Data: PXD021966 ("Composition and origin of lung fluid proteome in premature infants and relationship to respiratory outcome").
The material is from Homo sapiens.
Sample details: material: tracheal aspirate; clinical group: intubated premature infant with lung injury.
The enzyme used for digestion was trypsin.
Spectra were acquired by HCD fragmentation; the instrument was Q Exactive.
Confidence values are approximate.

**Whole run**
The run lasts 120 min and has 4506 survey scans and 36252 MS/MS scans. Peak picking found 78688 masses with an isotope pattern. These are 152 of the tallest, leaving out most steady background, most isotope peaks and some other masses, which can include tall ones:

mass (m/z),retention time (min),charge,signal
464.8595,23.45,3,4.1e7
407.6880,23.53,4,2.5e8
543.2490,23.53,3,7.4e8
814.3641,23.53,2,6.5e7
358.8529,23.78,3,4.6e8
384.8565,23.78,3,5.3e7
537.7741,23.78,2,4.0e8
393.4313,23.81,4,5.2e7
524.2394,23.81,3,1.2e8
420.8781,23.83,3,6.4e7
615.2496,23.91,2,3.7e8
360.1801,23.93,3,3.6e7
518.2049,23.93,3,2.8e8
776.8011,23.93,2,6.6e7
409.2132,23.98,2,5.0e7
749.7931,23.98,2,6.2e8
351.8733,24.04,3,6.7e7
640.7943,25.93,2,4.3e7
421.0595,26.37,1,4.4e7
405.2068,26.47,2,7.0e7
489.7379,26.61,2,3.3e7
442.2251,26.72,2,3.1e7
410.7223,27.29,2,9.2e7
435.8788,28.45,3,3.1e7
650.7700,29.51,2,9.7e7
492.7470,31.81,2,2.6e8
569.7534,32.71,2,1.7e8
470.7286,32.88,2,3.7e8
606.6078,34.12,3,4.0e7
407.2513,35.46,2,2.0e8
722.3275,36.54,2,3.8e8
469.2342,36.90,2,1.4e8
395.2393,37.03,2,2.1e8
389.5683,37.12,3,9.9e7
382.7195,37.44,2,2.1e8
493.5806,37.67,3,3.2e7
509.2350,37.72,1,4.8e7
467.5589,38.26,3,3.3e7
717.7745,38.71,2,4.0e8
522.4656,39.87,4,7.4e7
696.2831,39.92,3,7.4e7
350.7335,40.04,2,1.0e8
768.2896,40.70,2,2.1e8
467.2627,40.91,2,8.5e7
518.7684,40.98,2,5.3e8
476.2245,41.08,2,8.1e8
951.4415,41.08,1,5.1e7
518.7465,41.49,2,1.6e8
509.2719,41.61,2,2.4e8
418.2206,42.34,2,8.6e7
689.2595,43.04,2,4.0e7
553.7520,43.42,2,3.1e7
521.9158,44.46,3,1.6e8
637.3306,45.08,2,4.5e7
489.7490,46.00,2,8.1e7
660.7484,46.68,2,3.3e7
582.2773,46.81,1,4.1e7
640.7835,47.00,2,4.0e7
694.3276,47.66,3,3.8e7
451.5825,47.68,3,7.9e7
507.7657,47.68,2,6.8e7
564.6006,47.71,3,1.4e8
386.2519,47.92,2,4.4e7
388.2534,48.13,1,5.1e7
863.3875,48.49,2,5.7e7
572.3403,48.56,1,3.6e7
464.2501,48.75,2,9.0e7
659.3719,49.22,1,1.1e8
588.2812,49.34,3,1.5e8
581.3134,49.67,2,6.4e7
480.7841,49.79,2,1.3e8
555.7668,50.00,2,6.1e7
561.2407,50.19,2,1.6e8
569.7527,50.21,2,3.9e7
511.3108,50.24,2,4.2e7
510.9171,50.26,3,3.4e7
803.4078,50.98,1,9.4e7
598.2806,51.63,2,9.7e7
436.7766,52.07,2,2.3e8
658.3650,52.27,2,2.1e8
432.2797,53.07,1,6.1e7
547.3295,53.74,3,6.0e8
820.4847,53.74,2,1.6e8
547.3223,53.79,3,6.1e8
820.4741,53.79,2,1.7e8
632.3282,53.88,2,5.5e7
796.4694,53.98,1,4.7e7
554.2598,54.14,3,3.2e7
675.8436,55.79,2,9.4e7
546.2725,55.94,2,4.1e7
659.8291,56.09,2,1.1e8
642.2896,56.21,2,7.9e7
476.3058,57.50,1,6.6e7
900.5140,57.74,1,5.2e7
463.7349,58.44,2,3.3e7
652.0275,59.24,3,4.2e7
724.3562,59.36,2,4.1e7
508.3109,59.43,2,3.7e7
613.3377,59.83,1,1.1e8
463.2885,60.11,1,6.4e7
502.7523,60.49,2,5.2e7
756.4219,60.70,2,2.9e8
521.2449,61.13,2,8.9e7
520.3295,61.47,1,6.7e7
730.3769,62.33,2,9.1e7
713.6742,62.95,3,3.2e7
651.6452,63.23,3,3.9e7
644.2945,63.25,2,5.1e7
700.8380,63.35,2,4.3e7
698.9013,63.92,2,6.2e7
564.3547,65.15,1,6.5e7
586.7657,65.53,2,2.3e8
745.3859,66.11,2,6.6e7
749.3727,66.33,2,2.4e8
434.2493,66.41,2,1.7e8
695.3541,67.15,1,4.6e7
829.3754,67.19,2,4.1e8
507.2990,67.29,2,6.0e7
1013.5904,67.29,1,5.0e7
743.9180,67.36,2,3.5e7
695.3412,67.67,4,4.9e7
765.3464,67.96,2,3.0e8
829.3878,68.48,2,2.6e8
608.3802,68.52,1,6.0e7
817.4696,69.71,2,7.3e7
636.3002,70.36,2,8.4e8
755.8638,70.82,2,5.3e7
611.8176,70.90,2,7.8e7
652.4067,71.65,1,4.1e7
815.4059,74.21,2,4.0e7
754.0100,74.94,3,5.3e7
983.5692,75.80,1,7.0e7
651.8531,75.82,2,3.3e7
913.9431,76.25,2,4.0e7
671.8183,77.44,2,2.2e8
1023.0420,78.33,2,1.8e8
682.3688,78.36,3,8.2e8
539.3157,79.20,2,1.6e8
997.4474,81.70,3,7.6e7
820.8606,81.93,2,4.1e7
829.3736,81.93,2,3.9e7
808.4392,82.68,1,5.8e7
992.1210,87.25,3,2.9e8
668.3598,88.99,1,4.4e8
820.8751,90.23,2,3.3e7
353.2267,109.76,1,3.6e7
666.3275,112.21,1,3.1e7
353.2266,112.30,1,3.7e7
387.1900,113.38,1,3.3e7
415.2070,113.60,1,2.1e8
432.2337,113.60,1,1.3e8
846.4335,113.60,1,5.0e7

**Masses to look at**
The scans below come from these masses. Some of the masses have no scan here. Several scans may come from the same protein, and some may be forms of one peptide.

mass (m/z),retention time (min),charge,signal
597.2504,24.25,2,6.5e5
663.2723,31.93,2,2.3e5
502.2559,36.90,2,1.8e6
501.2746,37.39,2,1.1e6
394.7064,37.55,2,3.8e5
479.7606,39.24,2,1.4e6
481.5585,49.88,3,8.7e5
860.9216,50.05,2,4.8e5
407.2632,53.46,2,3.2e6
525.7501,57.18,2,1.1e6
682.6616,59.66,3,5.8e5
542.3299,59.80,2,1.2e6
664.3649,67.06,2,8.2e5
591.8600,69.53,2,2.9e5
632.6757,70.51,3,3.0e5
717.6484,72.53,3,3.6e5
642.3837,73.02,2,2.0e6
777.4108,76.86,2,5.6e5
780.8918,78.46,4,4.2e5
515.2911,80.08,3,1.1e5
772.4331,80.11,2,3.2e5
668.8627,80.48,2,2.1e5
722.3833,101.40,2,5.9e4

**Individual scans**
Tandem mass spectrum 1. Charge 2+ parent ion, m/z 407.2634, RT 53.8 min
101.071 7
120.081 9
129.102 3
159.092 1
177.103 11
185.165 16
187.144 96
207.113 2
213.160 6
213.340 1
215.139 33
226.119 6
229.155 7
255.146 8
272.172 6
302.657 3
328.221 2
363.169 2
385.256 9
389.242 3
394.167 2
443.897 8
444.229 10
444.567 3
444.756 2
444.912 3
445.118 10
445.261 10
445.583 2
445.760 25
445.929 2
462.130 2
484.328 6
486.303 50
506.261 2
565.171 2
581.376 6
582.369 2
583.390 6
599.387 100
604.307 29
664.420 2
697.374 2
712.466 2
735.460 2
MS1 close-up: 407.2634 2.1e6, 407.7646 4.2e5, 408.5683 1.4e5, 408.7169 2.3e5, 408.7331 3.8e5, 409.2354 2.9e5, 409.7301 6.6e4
Fragment assignments: a2 (187.144) | b2 (215.139) | y2-NH3 (255.146) | y2 (272.172) | b3 (328.221) | y3 (385.256) | y4 (486.303) | y5-H2O (581.376) | y5-NH3 (582.369) | y5 (599.387) | y6 (712.466)
Potential peptides:
* TLLTLPR - 99%

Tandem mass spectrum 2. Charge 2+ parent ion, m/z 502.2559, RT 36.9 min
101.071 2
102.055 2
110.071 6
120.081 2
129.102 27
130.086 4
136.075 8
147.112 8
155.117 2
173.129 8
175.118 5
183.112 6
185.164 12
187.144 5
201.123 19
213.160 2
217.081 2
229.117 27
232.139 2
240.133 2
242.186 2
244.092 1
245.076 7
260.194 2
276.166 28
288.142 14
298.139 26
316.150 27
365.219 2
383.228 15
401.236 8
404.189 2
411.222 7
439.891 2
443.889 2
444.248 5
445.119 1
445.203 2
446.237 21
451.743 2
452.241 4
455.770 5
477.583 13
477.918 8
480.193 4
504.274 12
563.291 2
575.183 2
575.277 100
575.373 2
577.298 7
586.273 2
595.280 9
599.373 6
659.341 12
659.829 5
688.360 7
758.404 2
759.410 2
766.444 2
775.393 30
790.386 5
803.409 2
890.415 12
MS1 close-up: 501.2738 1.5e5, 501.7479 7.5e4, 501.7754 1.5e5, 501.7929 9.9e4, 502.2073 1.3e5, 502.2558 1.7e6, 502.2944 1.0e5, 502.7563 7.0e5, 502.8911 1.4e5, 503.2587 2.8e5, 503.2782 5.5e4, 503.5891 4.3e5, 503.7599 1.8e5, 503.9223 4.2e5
Fragment assignments: y1 (175.118) | a2 (201.123) | internal DT (217.081) | b2 (229.117) | y2 (276.166) | y5++ (288.142) | b3-H2O (298.139) | b3 (316.150) | b4-H2O (411.222) | y5 (575.277) | y6 (688.360) | y7 (775.393) | y8 (890.415)
Potential peptides:
* LDSLPSDTR - 99%

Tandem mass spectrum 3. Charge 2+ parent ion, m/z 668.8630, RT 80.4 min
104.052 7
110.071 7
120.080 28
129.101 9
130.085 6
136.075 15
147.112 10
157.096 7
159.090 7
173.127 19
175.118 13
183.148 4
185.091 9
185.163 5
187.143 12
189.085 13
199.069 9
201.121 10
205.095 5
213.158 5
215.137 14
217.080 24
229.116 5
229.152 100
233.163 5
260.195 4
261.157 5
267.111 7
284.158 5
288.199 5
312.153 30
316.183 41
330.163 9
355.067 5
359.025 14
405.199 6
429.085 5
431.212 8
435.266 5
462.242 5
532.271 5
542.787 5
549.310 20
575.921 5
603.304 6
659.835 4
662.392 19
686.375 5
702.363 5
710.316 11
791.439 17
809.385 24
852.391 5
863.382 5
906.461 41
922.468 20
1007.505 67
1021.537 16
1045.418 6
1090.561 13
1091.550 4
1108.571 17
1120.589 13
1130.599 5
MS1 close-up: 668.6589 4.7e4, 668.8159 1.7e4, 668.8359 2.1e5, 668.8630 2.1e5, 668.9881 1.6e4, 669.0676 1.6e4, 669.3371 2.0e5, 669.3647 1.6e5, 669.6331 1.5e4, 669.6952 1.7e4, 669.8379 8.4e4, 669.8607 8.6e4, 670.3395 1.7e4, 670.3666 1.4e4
Fragment assignments: imm. H (110.071) | imm. W (159.090) | y2 (229.152) | internal VSP (284.158) | internal EVT-H2O (312.153) | y3 (316.183) | internal EVT (330.163) | b7++ (405.199) | b6 (710.316) | b7 (809.385) | b8 (922.468) | b9 (1021.537) | b10-H2O (1090.561) | b10 (1108.571)
Potential peptides:
* HEVTGWVLVSPL - 99%

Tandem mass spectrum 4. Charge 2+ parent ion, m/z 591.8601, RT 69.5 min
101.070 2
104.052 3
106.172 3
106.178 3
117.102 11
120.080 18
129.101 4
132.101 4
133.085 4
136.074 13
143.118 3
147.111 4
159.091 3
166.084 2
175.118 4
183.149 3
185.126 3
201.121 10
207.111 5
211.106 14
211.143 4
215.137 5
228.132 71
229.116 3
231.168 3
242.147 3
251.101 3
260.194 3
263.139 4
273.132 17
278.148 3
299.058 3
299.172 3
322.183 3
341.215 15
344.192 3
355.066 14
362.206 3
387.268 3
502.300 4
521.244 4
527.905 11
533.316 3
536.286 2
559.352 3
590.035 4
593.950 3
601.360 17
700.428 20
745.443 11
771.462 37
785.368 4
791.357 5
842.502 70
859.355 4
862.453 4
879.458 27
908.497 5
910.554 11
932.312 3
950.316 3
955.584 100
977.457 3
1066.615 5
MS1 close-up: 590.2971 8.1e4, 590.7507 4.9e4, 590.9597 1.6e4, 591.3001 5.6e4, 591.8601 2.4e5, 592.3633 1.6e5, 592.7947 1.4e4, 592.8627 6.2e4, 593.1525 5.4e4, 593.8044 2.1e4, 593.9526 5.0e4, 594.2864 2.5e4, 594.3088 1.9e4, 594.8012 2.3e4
Fragment assignments: imm. Q (101.070) | y1 (175.118) | internal IA (185.126) | b2-NH3 (211.106) | b2 (228.132) | internal QI (242.147) | b3 (341.215) | y3 (387.268) | y10-H2O++ (533.316) | y5 (601.360) | y6 (700.428) | y7 (771.462) | y8 (842.502) | y9 (955.584) | y10-NH3 (1066.615)
Potential peptides:
* VQIAAVVDVIR - 99%

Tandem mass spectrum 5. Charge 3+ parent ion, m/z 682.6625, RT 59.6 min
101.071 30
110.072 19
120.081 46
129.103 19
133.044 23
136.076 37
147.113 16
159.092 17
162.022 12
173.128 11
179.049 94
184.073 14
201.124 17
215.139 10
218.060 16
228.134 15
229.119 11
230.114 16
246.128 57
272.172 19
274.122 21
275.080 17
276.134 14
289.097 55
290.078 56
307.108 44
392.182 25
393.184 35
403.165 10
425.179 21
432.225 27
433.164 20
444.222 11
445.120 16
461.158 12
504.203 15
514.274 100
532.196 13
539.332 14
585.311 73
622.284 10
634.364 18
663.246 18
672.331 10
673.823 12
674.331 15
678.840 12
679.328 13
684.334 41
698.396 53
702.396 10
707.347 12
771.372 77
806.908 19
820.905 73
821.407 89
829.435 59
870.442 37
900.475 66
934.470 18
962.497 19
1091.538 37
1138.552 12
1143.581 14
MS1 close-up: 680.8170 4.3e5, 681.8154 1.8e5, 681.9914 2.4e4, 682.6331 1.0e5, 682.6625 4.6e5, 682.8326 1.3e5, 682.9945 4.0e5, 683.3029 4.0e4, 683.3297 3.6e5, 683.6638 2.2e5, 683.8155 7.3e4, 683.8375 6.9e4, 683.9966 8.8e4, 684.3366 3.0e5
Fragment assignments: imm. Q (101.071) | imm. H (110.072) | imm. C(cam) (133.044) | y1 (179.049) | y2-H2O (289.097) | y2-NH3 (290.078) | y2 (307.108) | b4 (425.179) | b11++ (622.284) | b13++ (707.347) | b14++ (771.372) | b15++ (820.905) | b15++ isotope (821.407) | b16++ (870.442) | b17++ (934.470)
Potential peptides:
* AESHPEVNIEHLGQVVQC[Carbamidomethyl] - 90%

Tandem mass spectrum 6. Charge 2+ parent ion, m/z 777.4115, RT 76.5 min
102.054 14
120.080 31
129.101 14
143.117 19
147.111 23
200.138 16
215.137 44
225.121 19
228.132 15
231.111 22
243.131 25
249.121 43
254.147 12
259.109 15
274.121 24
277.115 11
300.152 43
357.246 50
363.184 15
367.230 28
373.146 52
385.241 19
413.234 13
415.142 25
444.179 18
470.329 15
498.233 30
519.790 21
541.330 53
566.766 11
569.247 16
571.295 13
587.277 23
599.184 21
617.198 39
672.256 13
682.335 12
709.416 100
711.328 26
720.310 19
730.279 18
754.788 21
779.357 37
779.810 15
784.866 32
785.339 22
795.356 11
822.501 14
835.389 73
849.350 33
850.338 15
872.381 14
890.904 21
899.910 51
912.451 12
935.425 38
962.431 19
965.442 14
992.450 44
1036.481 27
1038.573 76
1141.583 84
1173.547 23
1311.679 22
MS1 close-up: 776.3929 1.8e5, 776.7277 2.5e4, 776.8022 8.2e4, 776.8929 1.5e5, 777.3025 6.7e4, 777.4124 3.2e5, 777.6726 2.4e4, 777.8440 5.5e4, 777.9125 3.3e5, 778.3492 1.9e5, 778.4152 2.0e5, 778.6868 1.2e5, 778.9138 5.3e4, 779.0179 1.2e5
Fragment assignments: a1 (102.054) | y1-H2O (129.101) | y1 (147.111) | a2 (215.137) | b2-H2O (225.121) | b2 (243.131) | internal GIC (274.121) | b3 (300.152) | y3 (357.246) | a4 (385.241) | b4 (413.234) | y4 (470.329) | b5-H2O (498.233) | y10++ (519.790) | internal PDDAAV (569.247) | y11++ (571.295) | y10 (1038.573) | y11 (1141.583) | y13 (1311.679)
Potential peptides:
* ELGICPDDAAVIPIK - 99%

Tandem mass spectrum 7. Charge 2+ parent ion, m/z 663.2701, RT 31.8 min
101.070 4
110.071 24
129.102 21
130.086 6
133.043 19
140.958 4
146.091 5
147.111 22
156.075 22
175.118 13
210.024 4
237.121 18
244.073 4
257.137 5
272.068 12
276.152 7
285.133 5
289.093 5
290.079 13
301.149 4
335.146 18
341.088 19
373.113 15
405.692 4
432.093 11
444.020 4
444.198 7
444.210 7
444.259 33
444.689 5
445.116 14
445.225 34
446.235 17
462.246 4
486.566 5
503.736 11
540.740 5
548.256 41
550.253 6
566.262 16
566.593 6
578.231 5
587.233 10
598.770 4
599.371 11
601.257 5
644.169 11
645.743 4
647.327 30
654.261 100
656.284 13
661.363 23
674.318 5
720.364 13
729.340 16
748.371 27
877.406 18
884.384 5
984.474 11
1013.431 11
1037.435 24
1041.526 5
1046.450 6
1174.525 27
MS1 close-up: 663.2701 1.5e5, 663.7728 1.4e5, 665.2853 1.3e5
Fragment assignments: a1 (101.070) | imm. C(cam) (133.043) | y1 (175.118) | b2-NH3 (272.068) | b2 (289.093) | y2 (335.146) | b3-NH3 (432.093) | y4 (548.256) | y5 (647.327) | parent-H2O++ (654.261) | y6 (748.371) | y7 (877.406) | y8 (1037.435)
Potential peptides:
* QC[Carbamidomethyl]C[Carbamidomethyl]ETVNVC[Carbamidomethyl]R - 99%

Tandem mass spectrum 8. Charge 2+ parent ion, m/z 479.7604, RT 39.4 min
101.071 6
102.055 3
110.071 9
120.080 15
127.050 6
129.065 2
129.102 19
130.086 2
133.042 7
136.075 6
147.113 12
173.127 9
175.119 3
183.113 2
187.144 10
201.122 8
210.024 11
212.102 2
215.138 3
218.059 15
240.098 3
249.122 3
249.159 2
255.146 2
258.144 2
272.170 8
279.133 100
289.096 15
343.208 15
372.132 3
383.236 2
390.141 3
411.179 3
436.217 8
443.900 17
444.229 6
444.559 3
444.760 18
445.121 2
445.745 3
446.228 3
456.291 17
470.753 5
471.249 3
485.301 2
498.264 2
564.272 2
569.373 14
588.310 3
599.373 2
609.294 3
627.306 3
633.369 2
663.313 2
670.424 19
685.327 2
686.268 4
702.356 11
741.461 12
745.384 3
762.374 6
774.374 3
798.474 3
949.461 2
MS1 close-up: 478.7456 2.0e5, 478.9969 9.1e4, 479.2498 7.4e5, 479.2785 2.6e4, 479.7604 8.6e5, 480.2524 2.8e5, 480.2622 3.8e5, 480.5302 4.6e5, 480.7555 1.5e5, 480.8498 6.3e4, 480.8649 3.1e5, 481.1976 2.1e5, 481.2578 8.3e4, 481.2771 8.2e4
Fragment assignments: a1 (133.042) | y1 (175.119) | b2 (218.059) | y2-NH3 (255.146) | y2 (272.170) | b3 (289.096) | y3 (343.208) | b4-H2O (372.132) | b4 (390.141) | y4 (456.291) | parent-H2O++ (470.753) | parent-NH3++ (471.249) | y5 (569.373) | y6 (670.424) | y7 (741.461) | y8 (798.474)
Potential peptides:
* C[Carbamidomethyl]GATLIAPR - 99%

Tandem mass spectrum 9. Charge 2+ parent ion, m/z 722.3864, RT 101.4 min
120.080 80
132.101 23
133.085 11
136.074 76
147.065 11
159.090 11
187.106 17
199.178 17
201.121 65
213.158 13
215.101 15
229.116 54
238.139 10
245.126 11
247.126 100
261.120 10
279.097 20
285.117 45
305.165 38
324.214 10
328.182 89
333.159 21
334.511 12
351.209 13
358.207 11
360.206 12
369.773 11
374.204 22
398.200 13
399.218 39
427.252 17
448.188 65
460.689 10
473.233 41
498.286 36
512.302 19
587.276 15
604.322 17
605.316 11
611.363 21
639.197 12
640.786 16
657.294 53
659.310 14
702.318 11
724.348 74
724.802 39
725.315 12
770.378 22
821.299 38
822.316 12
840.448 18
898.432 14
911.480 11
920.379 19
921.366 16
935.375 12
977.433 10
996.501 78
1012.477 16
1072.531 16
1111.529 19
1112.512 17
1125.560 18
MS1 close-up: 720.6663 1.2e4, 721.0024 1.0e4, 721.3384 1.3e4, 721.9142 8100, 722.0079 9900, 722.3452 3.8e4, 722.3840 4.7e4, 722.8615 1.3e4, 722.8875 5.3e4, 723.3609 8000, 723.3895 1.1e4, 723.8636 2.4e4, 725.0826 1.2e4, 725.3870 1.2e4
Fragment assignments: imm. F (120.080) | y1 (132.101) | a2 (187.106) | b2 (215.101) | y2-H2O (229.116) | y2 (247.126) | b3 (328.182) | internal PFI (358.207) | y3 (360.206) | internal DIVA (399.218) | b4 (427.252) | internal DPFI (473.233) | b5 (498.286) | y5 (604.322) | b6 (611.363) | b8 (840.448)
Potential peptides:
* VDIVAINDPFIDL - 99%

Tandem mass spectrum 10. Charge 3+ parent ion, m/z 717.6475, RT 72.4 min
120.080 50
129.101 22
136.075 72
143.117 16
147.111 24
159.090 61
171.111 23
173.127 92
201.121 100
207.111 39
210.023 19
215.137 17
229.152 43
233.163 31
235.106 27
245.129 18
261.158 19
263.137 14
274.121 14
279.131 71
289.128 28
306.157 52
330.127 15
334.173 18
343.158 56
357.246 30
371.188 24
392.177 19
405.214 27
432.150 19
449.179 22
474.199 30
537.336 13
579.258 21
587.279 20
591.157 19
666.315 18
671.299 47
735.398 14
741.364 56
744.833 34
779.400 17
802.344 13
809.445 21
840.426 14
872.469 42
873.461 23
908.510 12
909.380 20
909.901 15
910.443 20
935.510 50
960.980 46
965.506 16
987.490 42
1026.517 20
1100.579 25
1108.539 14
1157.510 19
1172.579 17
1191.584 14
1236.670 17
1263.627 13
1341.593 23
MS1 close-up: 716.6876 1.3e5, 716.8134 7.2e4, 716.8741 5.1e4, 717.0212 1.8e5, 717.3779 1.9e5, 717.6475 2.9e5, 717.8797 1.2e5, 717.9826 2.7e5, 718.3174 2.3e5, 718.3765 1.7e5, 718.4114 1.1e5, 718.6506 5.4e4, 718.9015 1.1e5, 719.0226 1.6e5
Fragment assignments: imm. F (120.080) | imm. Y (136.075) | imm. W (159.090) | a2 (306.157) | internal DVD (330.127) | b3 (449.179) | y11++ (579.258) | y13++ (671.299) | y14++ (744.833) | y15++ (802.344) | y11 (1157.510) | y13 (1341.593)
Potential peptides:
* WFDVDFPSPGPHGGDKETY - 90%

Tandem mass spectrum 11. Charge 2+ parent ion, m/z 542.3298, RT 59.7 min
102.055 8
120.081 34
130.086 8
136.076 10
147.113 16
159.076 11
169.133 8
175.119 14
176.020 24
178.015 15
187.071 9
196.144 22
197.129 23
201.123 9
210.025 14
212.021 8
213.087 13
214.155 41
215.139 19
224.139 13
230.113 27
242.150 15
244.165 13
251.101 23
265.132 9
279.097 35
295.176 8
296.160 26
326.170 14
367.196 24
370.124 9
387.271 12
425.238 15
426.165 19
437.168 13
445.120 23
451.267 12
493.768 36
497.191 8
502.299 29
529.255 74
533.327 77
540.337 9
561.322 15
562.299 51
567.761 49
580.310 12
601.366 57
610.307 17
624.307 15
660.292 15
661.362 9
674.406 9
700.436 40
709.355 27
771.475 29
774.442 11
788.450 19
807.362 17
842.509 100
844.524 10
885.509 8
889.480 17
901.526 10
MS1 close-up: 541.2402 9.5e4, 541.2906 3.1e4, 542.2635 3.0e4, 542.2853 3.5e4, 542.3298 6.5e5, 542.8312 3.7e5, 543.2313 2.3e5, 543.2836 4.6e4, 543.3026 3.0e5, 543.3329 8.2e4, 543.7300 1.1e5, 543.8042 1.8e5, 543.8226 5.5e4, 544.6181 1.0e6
Compared with scan 4, the neutral mass is about 99.06 Da lighter. The peaks in common include that scan's y1, y3, y5, y6, y7 and y8. Shifted by that mass: scan 4's b3 to 242.150 (b2 here).
Fragment assignments: y1 (175.119) | a2 (214.155) | b2-H2O (224.139) | b2 (242.150) | b3-H2O (295.176) | b3-NH3 (296.160) | b4-NH3 (367.196) | y3 (387.271) | y4 (502.299) | parent-H2O++ (533.327) | y5 (601.366) | y6 (700.436) | y7 (771.475) | y8 (842.509)
Potential peptides:
* QIAAVVDVIR - 99%

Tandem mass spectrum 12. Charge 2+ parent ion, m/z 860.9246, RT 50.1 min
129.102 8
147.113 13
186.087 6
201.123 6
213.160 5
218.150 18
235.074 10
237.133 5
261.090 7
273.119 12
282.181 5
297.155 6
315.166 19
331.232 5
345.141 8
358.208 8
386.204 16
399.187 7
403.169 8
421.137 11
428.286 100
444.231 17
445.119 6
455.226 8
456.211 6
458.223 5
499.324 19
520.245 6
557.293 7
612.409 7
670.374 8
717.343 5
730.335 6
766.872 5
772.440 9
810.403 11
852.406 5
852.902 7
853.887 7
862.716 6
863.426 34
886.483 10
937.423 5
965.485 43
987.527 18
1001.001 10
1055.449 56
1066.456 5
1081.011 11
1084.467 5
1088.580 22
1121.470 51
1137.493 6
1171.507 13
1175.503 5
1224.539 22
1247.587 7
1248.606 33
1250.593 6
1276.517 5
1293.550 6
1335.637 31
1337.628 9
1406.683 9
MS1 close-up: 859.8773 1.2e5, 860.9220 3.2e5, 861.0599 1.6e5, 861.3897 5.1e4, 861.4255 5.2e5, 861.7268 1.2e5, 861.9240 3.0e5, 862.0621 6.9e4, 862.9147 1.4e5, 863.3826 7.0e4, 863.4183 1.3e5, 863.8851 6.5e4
Fragment assignments: y1-H2O (129.102) | y1 (147.113) | internal NA (186.087) | b2 (201.123) | y2 (218.150) | internal SNA (273.119) | internal LAP (282.181) | b3-H2O (297.155) | b3 (315.166) | y3 (331.232) | a4 (358.208) | b4 (386.204) | y4 (428.286) | b5-H2O (455.226) | b5-NH3 (456.211) | y5 (499.324) | y6 (612.409) | y7 (772.440) | parent-NH3++ (852.406) | parent-NH3++ isotope (852.902) | y8 (886.483) | y9 (987.527) | y10 (1088.580) | y11 (1248.606) | b12-NH3 (1276.517) | b12 (1293.550) | y12 (1335.637) | y13 (1406.683)
Potential peptides:
* ISNASC[Carbamidomethyl]TTNC[Carbamidomethyl]LAPLAK - 99%

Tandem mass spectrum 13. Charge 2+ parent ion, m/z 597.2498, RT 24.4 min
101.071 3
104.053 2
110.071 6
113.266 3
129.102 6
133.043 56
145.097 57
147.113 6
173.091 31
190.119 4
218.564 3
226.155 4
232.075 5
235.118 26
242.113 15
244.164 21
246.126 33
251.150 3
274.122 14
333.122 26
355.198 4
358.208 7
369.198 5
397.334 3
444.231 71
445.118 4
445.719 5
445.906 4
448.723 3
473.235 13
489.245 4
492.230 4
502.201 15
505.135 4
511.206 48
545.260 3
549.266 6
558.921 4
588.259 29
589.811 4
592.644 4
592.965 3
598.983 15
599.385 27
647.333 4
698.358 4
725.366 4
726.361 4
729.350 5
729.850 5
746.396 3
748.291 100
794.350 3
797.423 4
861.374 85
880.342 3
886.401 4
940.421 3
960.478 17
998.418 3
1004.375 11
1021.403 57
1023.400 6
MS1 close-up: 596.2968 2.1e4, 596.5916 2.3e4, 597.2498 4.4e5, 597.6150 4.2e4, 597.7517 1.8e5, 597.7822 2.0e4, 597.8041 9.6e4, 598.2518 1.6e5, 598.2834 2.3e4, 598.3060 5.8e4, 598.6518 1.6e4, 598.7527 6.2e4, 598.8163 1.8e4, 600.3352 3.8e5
Fragment assignments: y1-H2O (129.102) | imm. C(cam) (133.043) | a2 (145.097) | y1 (147.113) | b2 (173.091) | y2-H2O (226.155) | internal AC[Carbamidomethyl] (232.075) | y2 (244.164) | internal C[Carbamidomethyl]L-CO (246.126) | internal C[Carbamidomethyl]L (274.122) | b3 (333.122) | y3 (358.208) | y4 (473.235) | y8-H2O++ (502.201) | internal C[Carbamidomethyl]DDN (505.135) | y8++ (511.206) | y5 (588.259) | y6 (748.291) | y7 (861.374) | y8-NH3 (1004.375) | y8 (1021.403)
Potential peptides:
* TAC[Carbamidomethyl]LC[Carbamidomethyl]DDNPK - 99%

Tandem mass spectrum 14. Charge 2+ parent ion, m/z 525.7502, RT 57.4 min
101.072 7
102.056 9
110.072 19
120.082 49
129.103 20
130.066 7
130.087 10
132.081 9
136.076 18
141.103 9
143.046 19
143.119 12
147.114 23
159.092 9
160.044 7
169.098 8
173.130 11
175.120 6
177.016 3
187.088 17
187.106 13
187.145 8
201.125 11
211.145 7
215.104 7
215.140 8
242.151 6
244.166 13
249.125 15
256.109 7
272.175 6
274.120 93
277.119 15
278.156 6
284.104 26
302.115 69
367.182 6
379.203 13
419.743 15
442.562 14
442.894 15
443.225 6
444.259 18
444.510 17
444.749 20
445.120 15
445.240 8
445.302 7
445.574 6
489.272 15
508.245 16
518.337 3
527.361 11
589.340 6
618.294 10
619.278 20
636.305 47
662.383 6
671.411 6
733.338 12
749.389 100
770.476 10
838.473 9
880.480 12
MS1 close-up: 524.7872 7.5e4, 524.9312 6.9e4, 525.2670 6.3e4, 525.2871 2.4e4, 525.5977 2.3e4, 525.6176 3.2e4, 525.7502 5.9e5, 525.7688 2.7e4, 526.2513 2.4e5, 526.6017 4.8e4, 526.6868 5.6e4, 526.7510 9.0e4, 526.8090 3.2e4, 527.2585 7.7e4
Fragment assignments: imm. Q (101.072) | imm. E (102.056) | y1-H2O (129.103) | y1-NH3 (130.087) | y1 (147.114) | imm. W (159.092) | internal IQ (242.151) | a2 (274.120) | y2 (278.156) | b2-H2O (284.104) | b2 (302.115) | y3 (379.203) | y4 (508.245) | y5-H2O (618.294) | y5-NH3 (619.278) | y5 (636.305) | y6 (749.389)
Potential peptides:
* DWIQETMK - 99%

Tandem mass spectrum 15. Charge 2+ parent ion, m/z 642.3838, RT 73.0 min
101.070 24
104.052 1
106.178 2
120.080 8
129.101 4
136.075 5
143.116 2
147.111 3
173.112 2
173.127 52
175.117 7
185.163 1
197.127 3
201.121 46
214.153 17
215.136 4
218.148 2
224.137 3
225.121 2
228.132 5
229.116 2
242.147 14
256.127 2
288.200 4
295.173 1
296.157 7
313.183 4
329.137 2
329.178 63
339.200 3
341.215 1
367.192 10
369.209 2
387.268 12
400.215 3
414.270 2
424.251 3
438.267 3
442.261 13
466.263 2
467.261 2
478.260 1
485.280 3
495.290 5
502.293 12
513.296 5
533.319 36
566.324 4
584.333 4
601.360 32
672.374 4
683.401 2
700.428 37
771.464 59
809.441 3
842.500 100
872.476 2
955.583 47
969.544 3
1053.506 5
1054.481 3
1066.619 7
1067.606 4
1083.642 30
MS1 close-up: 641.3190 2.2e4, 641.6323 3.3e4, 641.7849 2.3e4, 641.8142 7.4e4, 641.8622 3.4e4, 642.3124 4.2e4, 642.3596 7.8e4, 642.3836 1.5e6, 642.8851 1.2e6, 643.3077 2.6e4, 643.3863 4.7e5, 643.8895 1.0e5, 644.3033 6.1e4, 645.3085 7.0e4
Relative to scan 4, this peptide measures about 101.05 Da heavier. Shared peaks include scan 4's y1, y3, y5, y6, y7, y8 and y9. Shifted by that mass: scan 4's b2 to 329.178 (b3 here), b3 to 442.261 (b4 here).
Fragment assignments: imm. Q (101.070) | a2 (173.127) | y1 (175.117) | b2 (201.121) | internal QI-CO (214.153) | internal VQ (228.132) | internal QI (242.147) | y2 (288.200) | internal QIA (313.183) | b3 (329.178) | internal VQI (341.215) | y3 (387.268) | a4 (414.270) | b4-H2O (424.251) | b4 (442.261) | b5-H2O (495.290) | y4 (502.293) | b5 (513.296) | y10-H2O++ (533.319) | b6-H2O (566.324) | b6 (584.333) | y5 (601.360) | b7 (683.401) | y6 (700.428) | y7 (771.464) | y8 (842.500) | y9 (955.583) | y10-NH3 (1066.619) | y10 (1083.642)
Potential peptides:
* TVQIAAVVDVIR - 99%

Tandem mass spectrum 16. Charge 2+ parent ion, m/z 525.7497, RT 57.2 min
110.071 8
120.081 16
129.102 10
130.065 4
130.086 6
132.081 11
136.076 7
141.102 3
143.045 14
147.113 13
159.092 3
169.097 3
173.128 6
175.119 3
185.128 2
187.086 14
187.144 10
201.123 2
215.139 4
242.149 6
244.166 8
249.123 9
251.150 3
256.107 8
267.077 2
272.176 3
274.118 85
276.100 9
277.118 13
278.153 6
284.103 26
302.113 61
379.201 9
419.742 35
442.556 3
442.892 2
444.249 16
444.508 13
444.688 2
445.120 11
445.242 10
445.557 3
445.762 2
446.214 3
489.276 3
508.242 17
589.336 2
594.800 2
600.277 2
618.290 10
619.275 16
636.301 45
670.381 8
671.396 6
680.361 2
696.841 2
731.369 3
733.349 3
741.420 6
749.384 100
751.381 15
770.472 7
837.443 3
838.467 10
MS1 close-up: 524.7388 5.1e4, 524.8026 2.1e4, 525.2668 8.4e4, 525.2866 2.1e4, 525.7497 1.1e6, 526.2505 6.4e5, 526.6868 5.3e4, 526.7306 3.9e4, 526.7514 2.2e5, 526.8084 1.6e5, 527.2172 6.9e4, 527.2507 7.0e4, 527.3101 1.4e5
Same precursor as scan 14 and at about the same time. Recurring here: that scan's b2, y1, y2, y3, y4, y5 and y6.
Fragment assignments: y1-H2O (129.102) | y1-NH3 (130.086) | y1 (147.113) | imm. W (159.092) | internal IQ (242.149) | a2 (274.118) | y2 (278.153) | b2-H2O (284.103) | b2 (302.113) | y3 (379.201) | y4 (508.242) | y5-H2O (618.290) | y5-NH3 (619.275) | y5 (636.301) | y6-H2O (731.369) | y6 (749.384)
Potential peptides:
* DWIQETMK - 99%

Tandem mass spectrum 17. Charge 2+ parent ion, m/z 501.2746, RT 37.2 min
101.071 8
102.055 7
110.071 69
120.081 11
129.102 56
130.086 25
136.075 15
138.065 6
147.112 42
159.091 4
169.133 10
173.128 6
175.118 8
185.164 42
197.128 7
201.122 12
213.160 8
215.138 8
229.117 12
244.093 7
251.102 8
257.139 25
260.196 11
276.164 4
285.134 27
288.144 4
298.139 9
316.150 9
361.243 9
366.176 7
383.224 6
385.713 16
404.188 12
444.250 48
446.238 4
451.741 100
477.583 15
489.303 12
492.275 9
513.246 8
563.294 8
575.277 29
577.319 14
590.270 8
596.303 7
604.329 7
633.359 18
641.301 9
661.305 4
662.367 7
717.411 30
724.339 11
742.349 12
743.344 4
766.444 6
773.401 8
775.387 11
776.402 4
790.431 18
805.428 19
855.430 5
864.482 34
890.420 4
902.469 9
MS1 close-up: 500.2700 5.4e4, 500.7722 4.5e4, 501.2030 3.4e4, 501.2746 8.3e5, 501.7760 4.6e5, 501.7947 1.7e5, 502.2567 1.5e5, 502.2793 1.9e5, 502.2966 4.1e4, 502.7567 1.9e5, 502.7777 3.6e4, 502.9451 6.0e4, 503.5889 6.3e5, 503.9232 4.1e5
Fragment assignments: imm. Q (101.071) | imm. H (110.071) | imm. F (120.081) | y1-H2O (129.102) | y1-NH3 (130.086) | y1 (147.112) | a2 (257.139) | y2 (260.196) | b2 (285.134) | y3 (361.243) | y4 (489.303) | b4 (513.246) | y5 (604.329) | b5 (641.301) | y6 (717.411) | b6-H2O (724.339) | b6 (742.349) | b7 (855.430) | y7 (864.482)
Potential peptides:
* HFIDQTLK - 99%

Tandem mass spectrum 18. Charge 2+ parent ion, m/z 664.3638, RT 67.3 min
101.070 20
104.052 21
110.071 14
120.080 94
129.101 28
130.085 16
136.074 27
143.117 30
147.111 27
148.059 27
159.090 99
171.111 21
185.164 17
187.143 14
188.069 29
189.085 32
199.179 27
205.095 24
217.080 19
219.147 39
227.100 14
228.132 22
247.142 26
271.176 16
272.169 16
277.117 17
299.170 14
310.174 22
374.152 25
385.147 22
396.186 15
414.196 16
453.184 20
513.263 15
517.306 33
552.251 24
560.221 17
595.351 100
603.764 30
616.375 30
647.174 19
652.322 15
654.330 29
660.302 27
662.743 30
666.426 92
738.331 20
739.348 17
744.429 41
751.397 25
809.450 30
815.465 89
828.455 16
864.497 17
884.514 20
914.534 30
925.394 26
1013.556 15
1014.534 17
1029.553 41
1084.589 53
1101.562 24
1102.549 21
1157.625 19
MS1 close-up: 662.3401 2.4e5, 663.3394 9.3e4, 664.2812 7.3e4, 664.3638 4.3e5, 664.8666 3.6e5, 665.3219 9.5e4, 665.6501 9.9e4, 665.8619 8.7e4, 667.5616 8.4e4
Fragment assignments: imm. Q (101.070) | a2 (143.117) | b2 (171.111) | b3 (228.132) | y2-NH3 (271.176) | b4 (299.170) | b5-H2O (396.186) | b5 (414.196) | b6 (513.263) | y5 (517.306) | y6 (616.375) | y7 (744.429) | y8 (815.465) | y9 (914.534) | y10 (1029.553) | y12 (1157.625)
Potential peptides:
* GLGADVAQVTGALR - 99%

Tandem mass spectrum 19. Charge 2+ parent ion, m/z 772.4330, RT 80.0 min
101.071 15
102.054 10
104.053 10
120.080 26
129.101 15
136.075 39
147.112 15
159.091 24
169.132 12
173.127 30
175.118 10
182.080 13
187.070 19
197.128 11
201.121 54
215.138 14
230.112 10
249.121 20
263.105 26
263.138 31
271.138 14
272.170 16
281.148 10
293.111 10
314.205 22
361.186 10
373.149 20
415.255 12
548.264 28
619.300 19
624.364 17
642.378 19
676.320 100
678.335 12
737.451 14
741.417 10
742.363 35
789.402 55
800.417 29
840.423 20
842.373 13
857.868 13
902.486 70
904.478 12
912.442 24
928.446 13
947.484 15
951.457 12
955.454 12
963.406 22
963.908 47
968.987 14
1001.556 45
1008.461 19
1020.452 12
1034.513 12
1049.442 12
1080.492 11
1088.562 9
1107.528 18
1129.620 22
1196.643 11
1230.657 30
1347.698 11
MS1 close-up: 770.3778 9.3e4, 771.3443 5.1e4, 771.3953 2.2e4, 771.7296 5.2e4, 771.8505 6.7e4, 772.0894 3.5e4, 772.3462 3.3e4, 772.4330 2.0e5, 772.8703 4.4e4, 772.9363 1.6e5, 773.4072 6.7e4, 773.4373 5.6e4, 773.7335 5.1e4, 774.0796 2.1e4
Fragment assignments: imm. Q (101.071) | imm. E (102.054) | y1-H2O (129.101) | y1 (147.112) | a2 (173.127) | internal GE (187.070) | internal LT-H2O (197.128) | b2 (201.121) | internal LT (215.138) | internal TQ (230.112) | b3 (314.205) | b4 (415.255) | y5 (548.264) | y6 (619.300) | b6-H2O (624.364) | b6 (642.378) | y7 (676.320) | b7-H2O (737.451) | y8 (789.402) | y9 (902.486) | y10 (1001.556) | y11 (1129.620) | y12 (1230.657)
Potential peptides:
* SLLTQVLLGAGENTK - 99%

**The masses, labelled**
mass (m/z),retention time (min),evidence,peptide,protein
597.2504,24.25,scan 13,TAC[Carbamidomethyl]LC[Carbamidomethyl]DDNPK,PIP
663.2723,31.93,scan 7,QC[Carbamidomethyl]C[Carbamidomethyl]ETVNVC[Carbamidomethyl]R,MUC5AC
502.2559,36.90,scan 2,LDSLPSDTR,SERPING1
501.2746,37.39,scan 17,HFIDQTLK,SERPING1
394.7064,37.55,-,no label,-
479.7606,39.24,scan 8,C[Carbamidomethyl]GATLIAPR,KLK11
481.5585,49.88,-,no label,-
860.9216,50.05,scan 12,ISNASC[Carbamidomethyl]TTNC[Carbamidomethyl]LAPLAK,GAPDH
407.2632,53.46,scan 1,TLLTLPR,SERPING1
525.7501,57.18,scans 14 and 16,DWIQETMK,KLK11
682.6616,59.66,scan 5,AESHPEVNIEHLGQVVQC[Carbamidomethyl],MUC5AC
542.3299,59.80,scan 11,QIAAVVDVIR,PIP
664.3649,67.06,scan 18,GLGADVAQVTGALR,MMP9
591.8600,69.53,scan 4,VQIAAVVDVIR,PIP
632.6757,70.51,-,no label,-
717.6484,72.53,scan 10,WFDVDFPSPGPHGGDKETY,MUC5AC
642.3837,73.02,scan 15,TVQIAAVVDVIR,PIP
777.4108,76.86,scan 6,ELGICPDDAAVIPIK,PIP
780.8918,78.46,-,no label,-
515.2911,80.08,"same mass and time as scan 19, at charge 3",SLLTQVLLGAGENTK,SERPING1
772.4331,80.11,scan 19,SLLTQVLLGAGENTK,SERPING1
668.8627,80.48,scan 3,HEVTGWVLVSPL,IGFBP7
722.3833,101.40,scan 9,VDIVAINDPFIDL,GAPDH

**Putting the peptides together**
- Scans 1, 2, 17 and 19: 4 peptides of Plasma protease C1 inhibitor (SERPING1, P05155). These scans cover residues 176-190, 278-286, 334-341 and 394-400 of its 500 residues.
- Scans 4, 6, 11, 13 and 15: 5 peptides of Prolactin-inducible protein (PIP, P12273). These scans cover residues 87-96 and 107-133 of its 146 residues.
- Scans 5, 7 and 10: 3 peptides of Mucin-5AC (MUC5AC, P98088). These scans cover residues 1669-1678, 1752-1770 and 4678-4695 of its 5654 residues.
- Scans 8, 14 and 16: 2 peptides of Kallikrein-11 (KLK11, Q9UBX7). These scans cover residues 79-87 and 273-280 of its 282 residues.
- Scans 9 and 12: 2 peptides of Glyceraldehyde-3-phosphate dehydrogenase (GAPDH, P04406). These scans cover residues 28-40 and 147-162 of its 335 residues.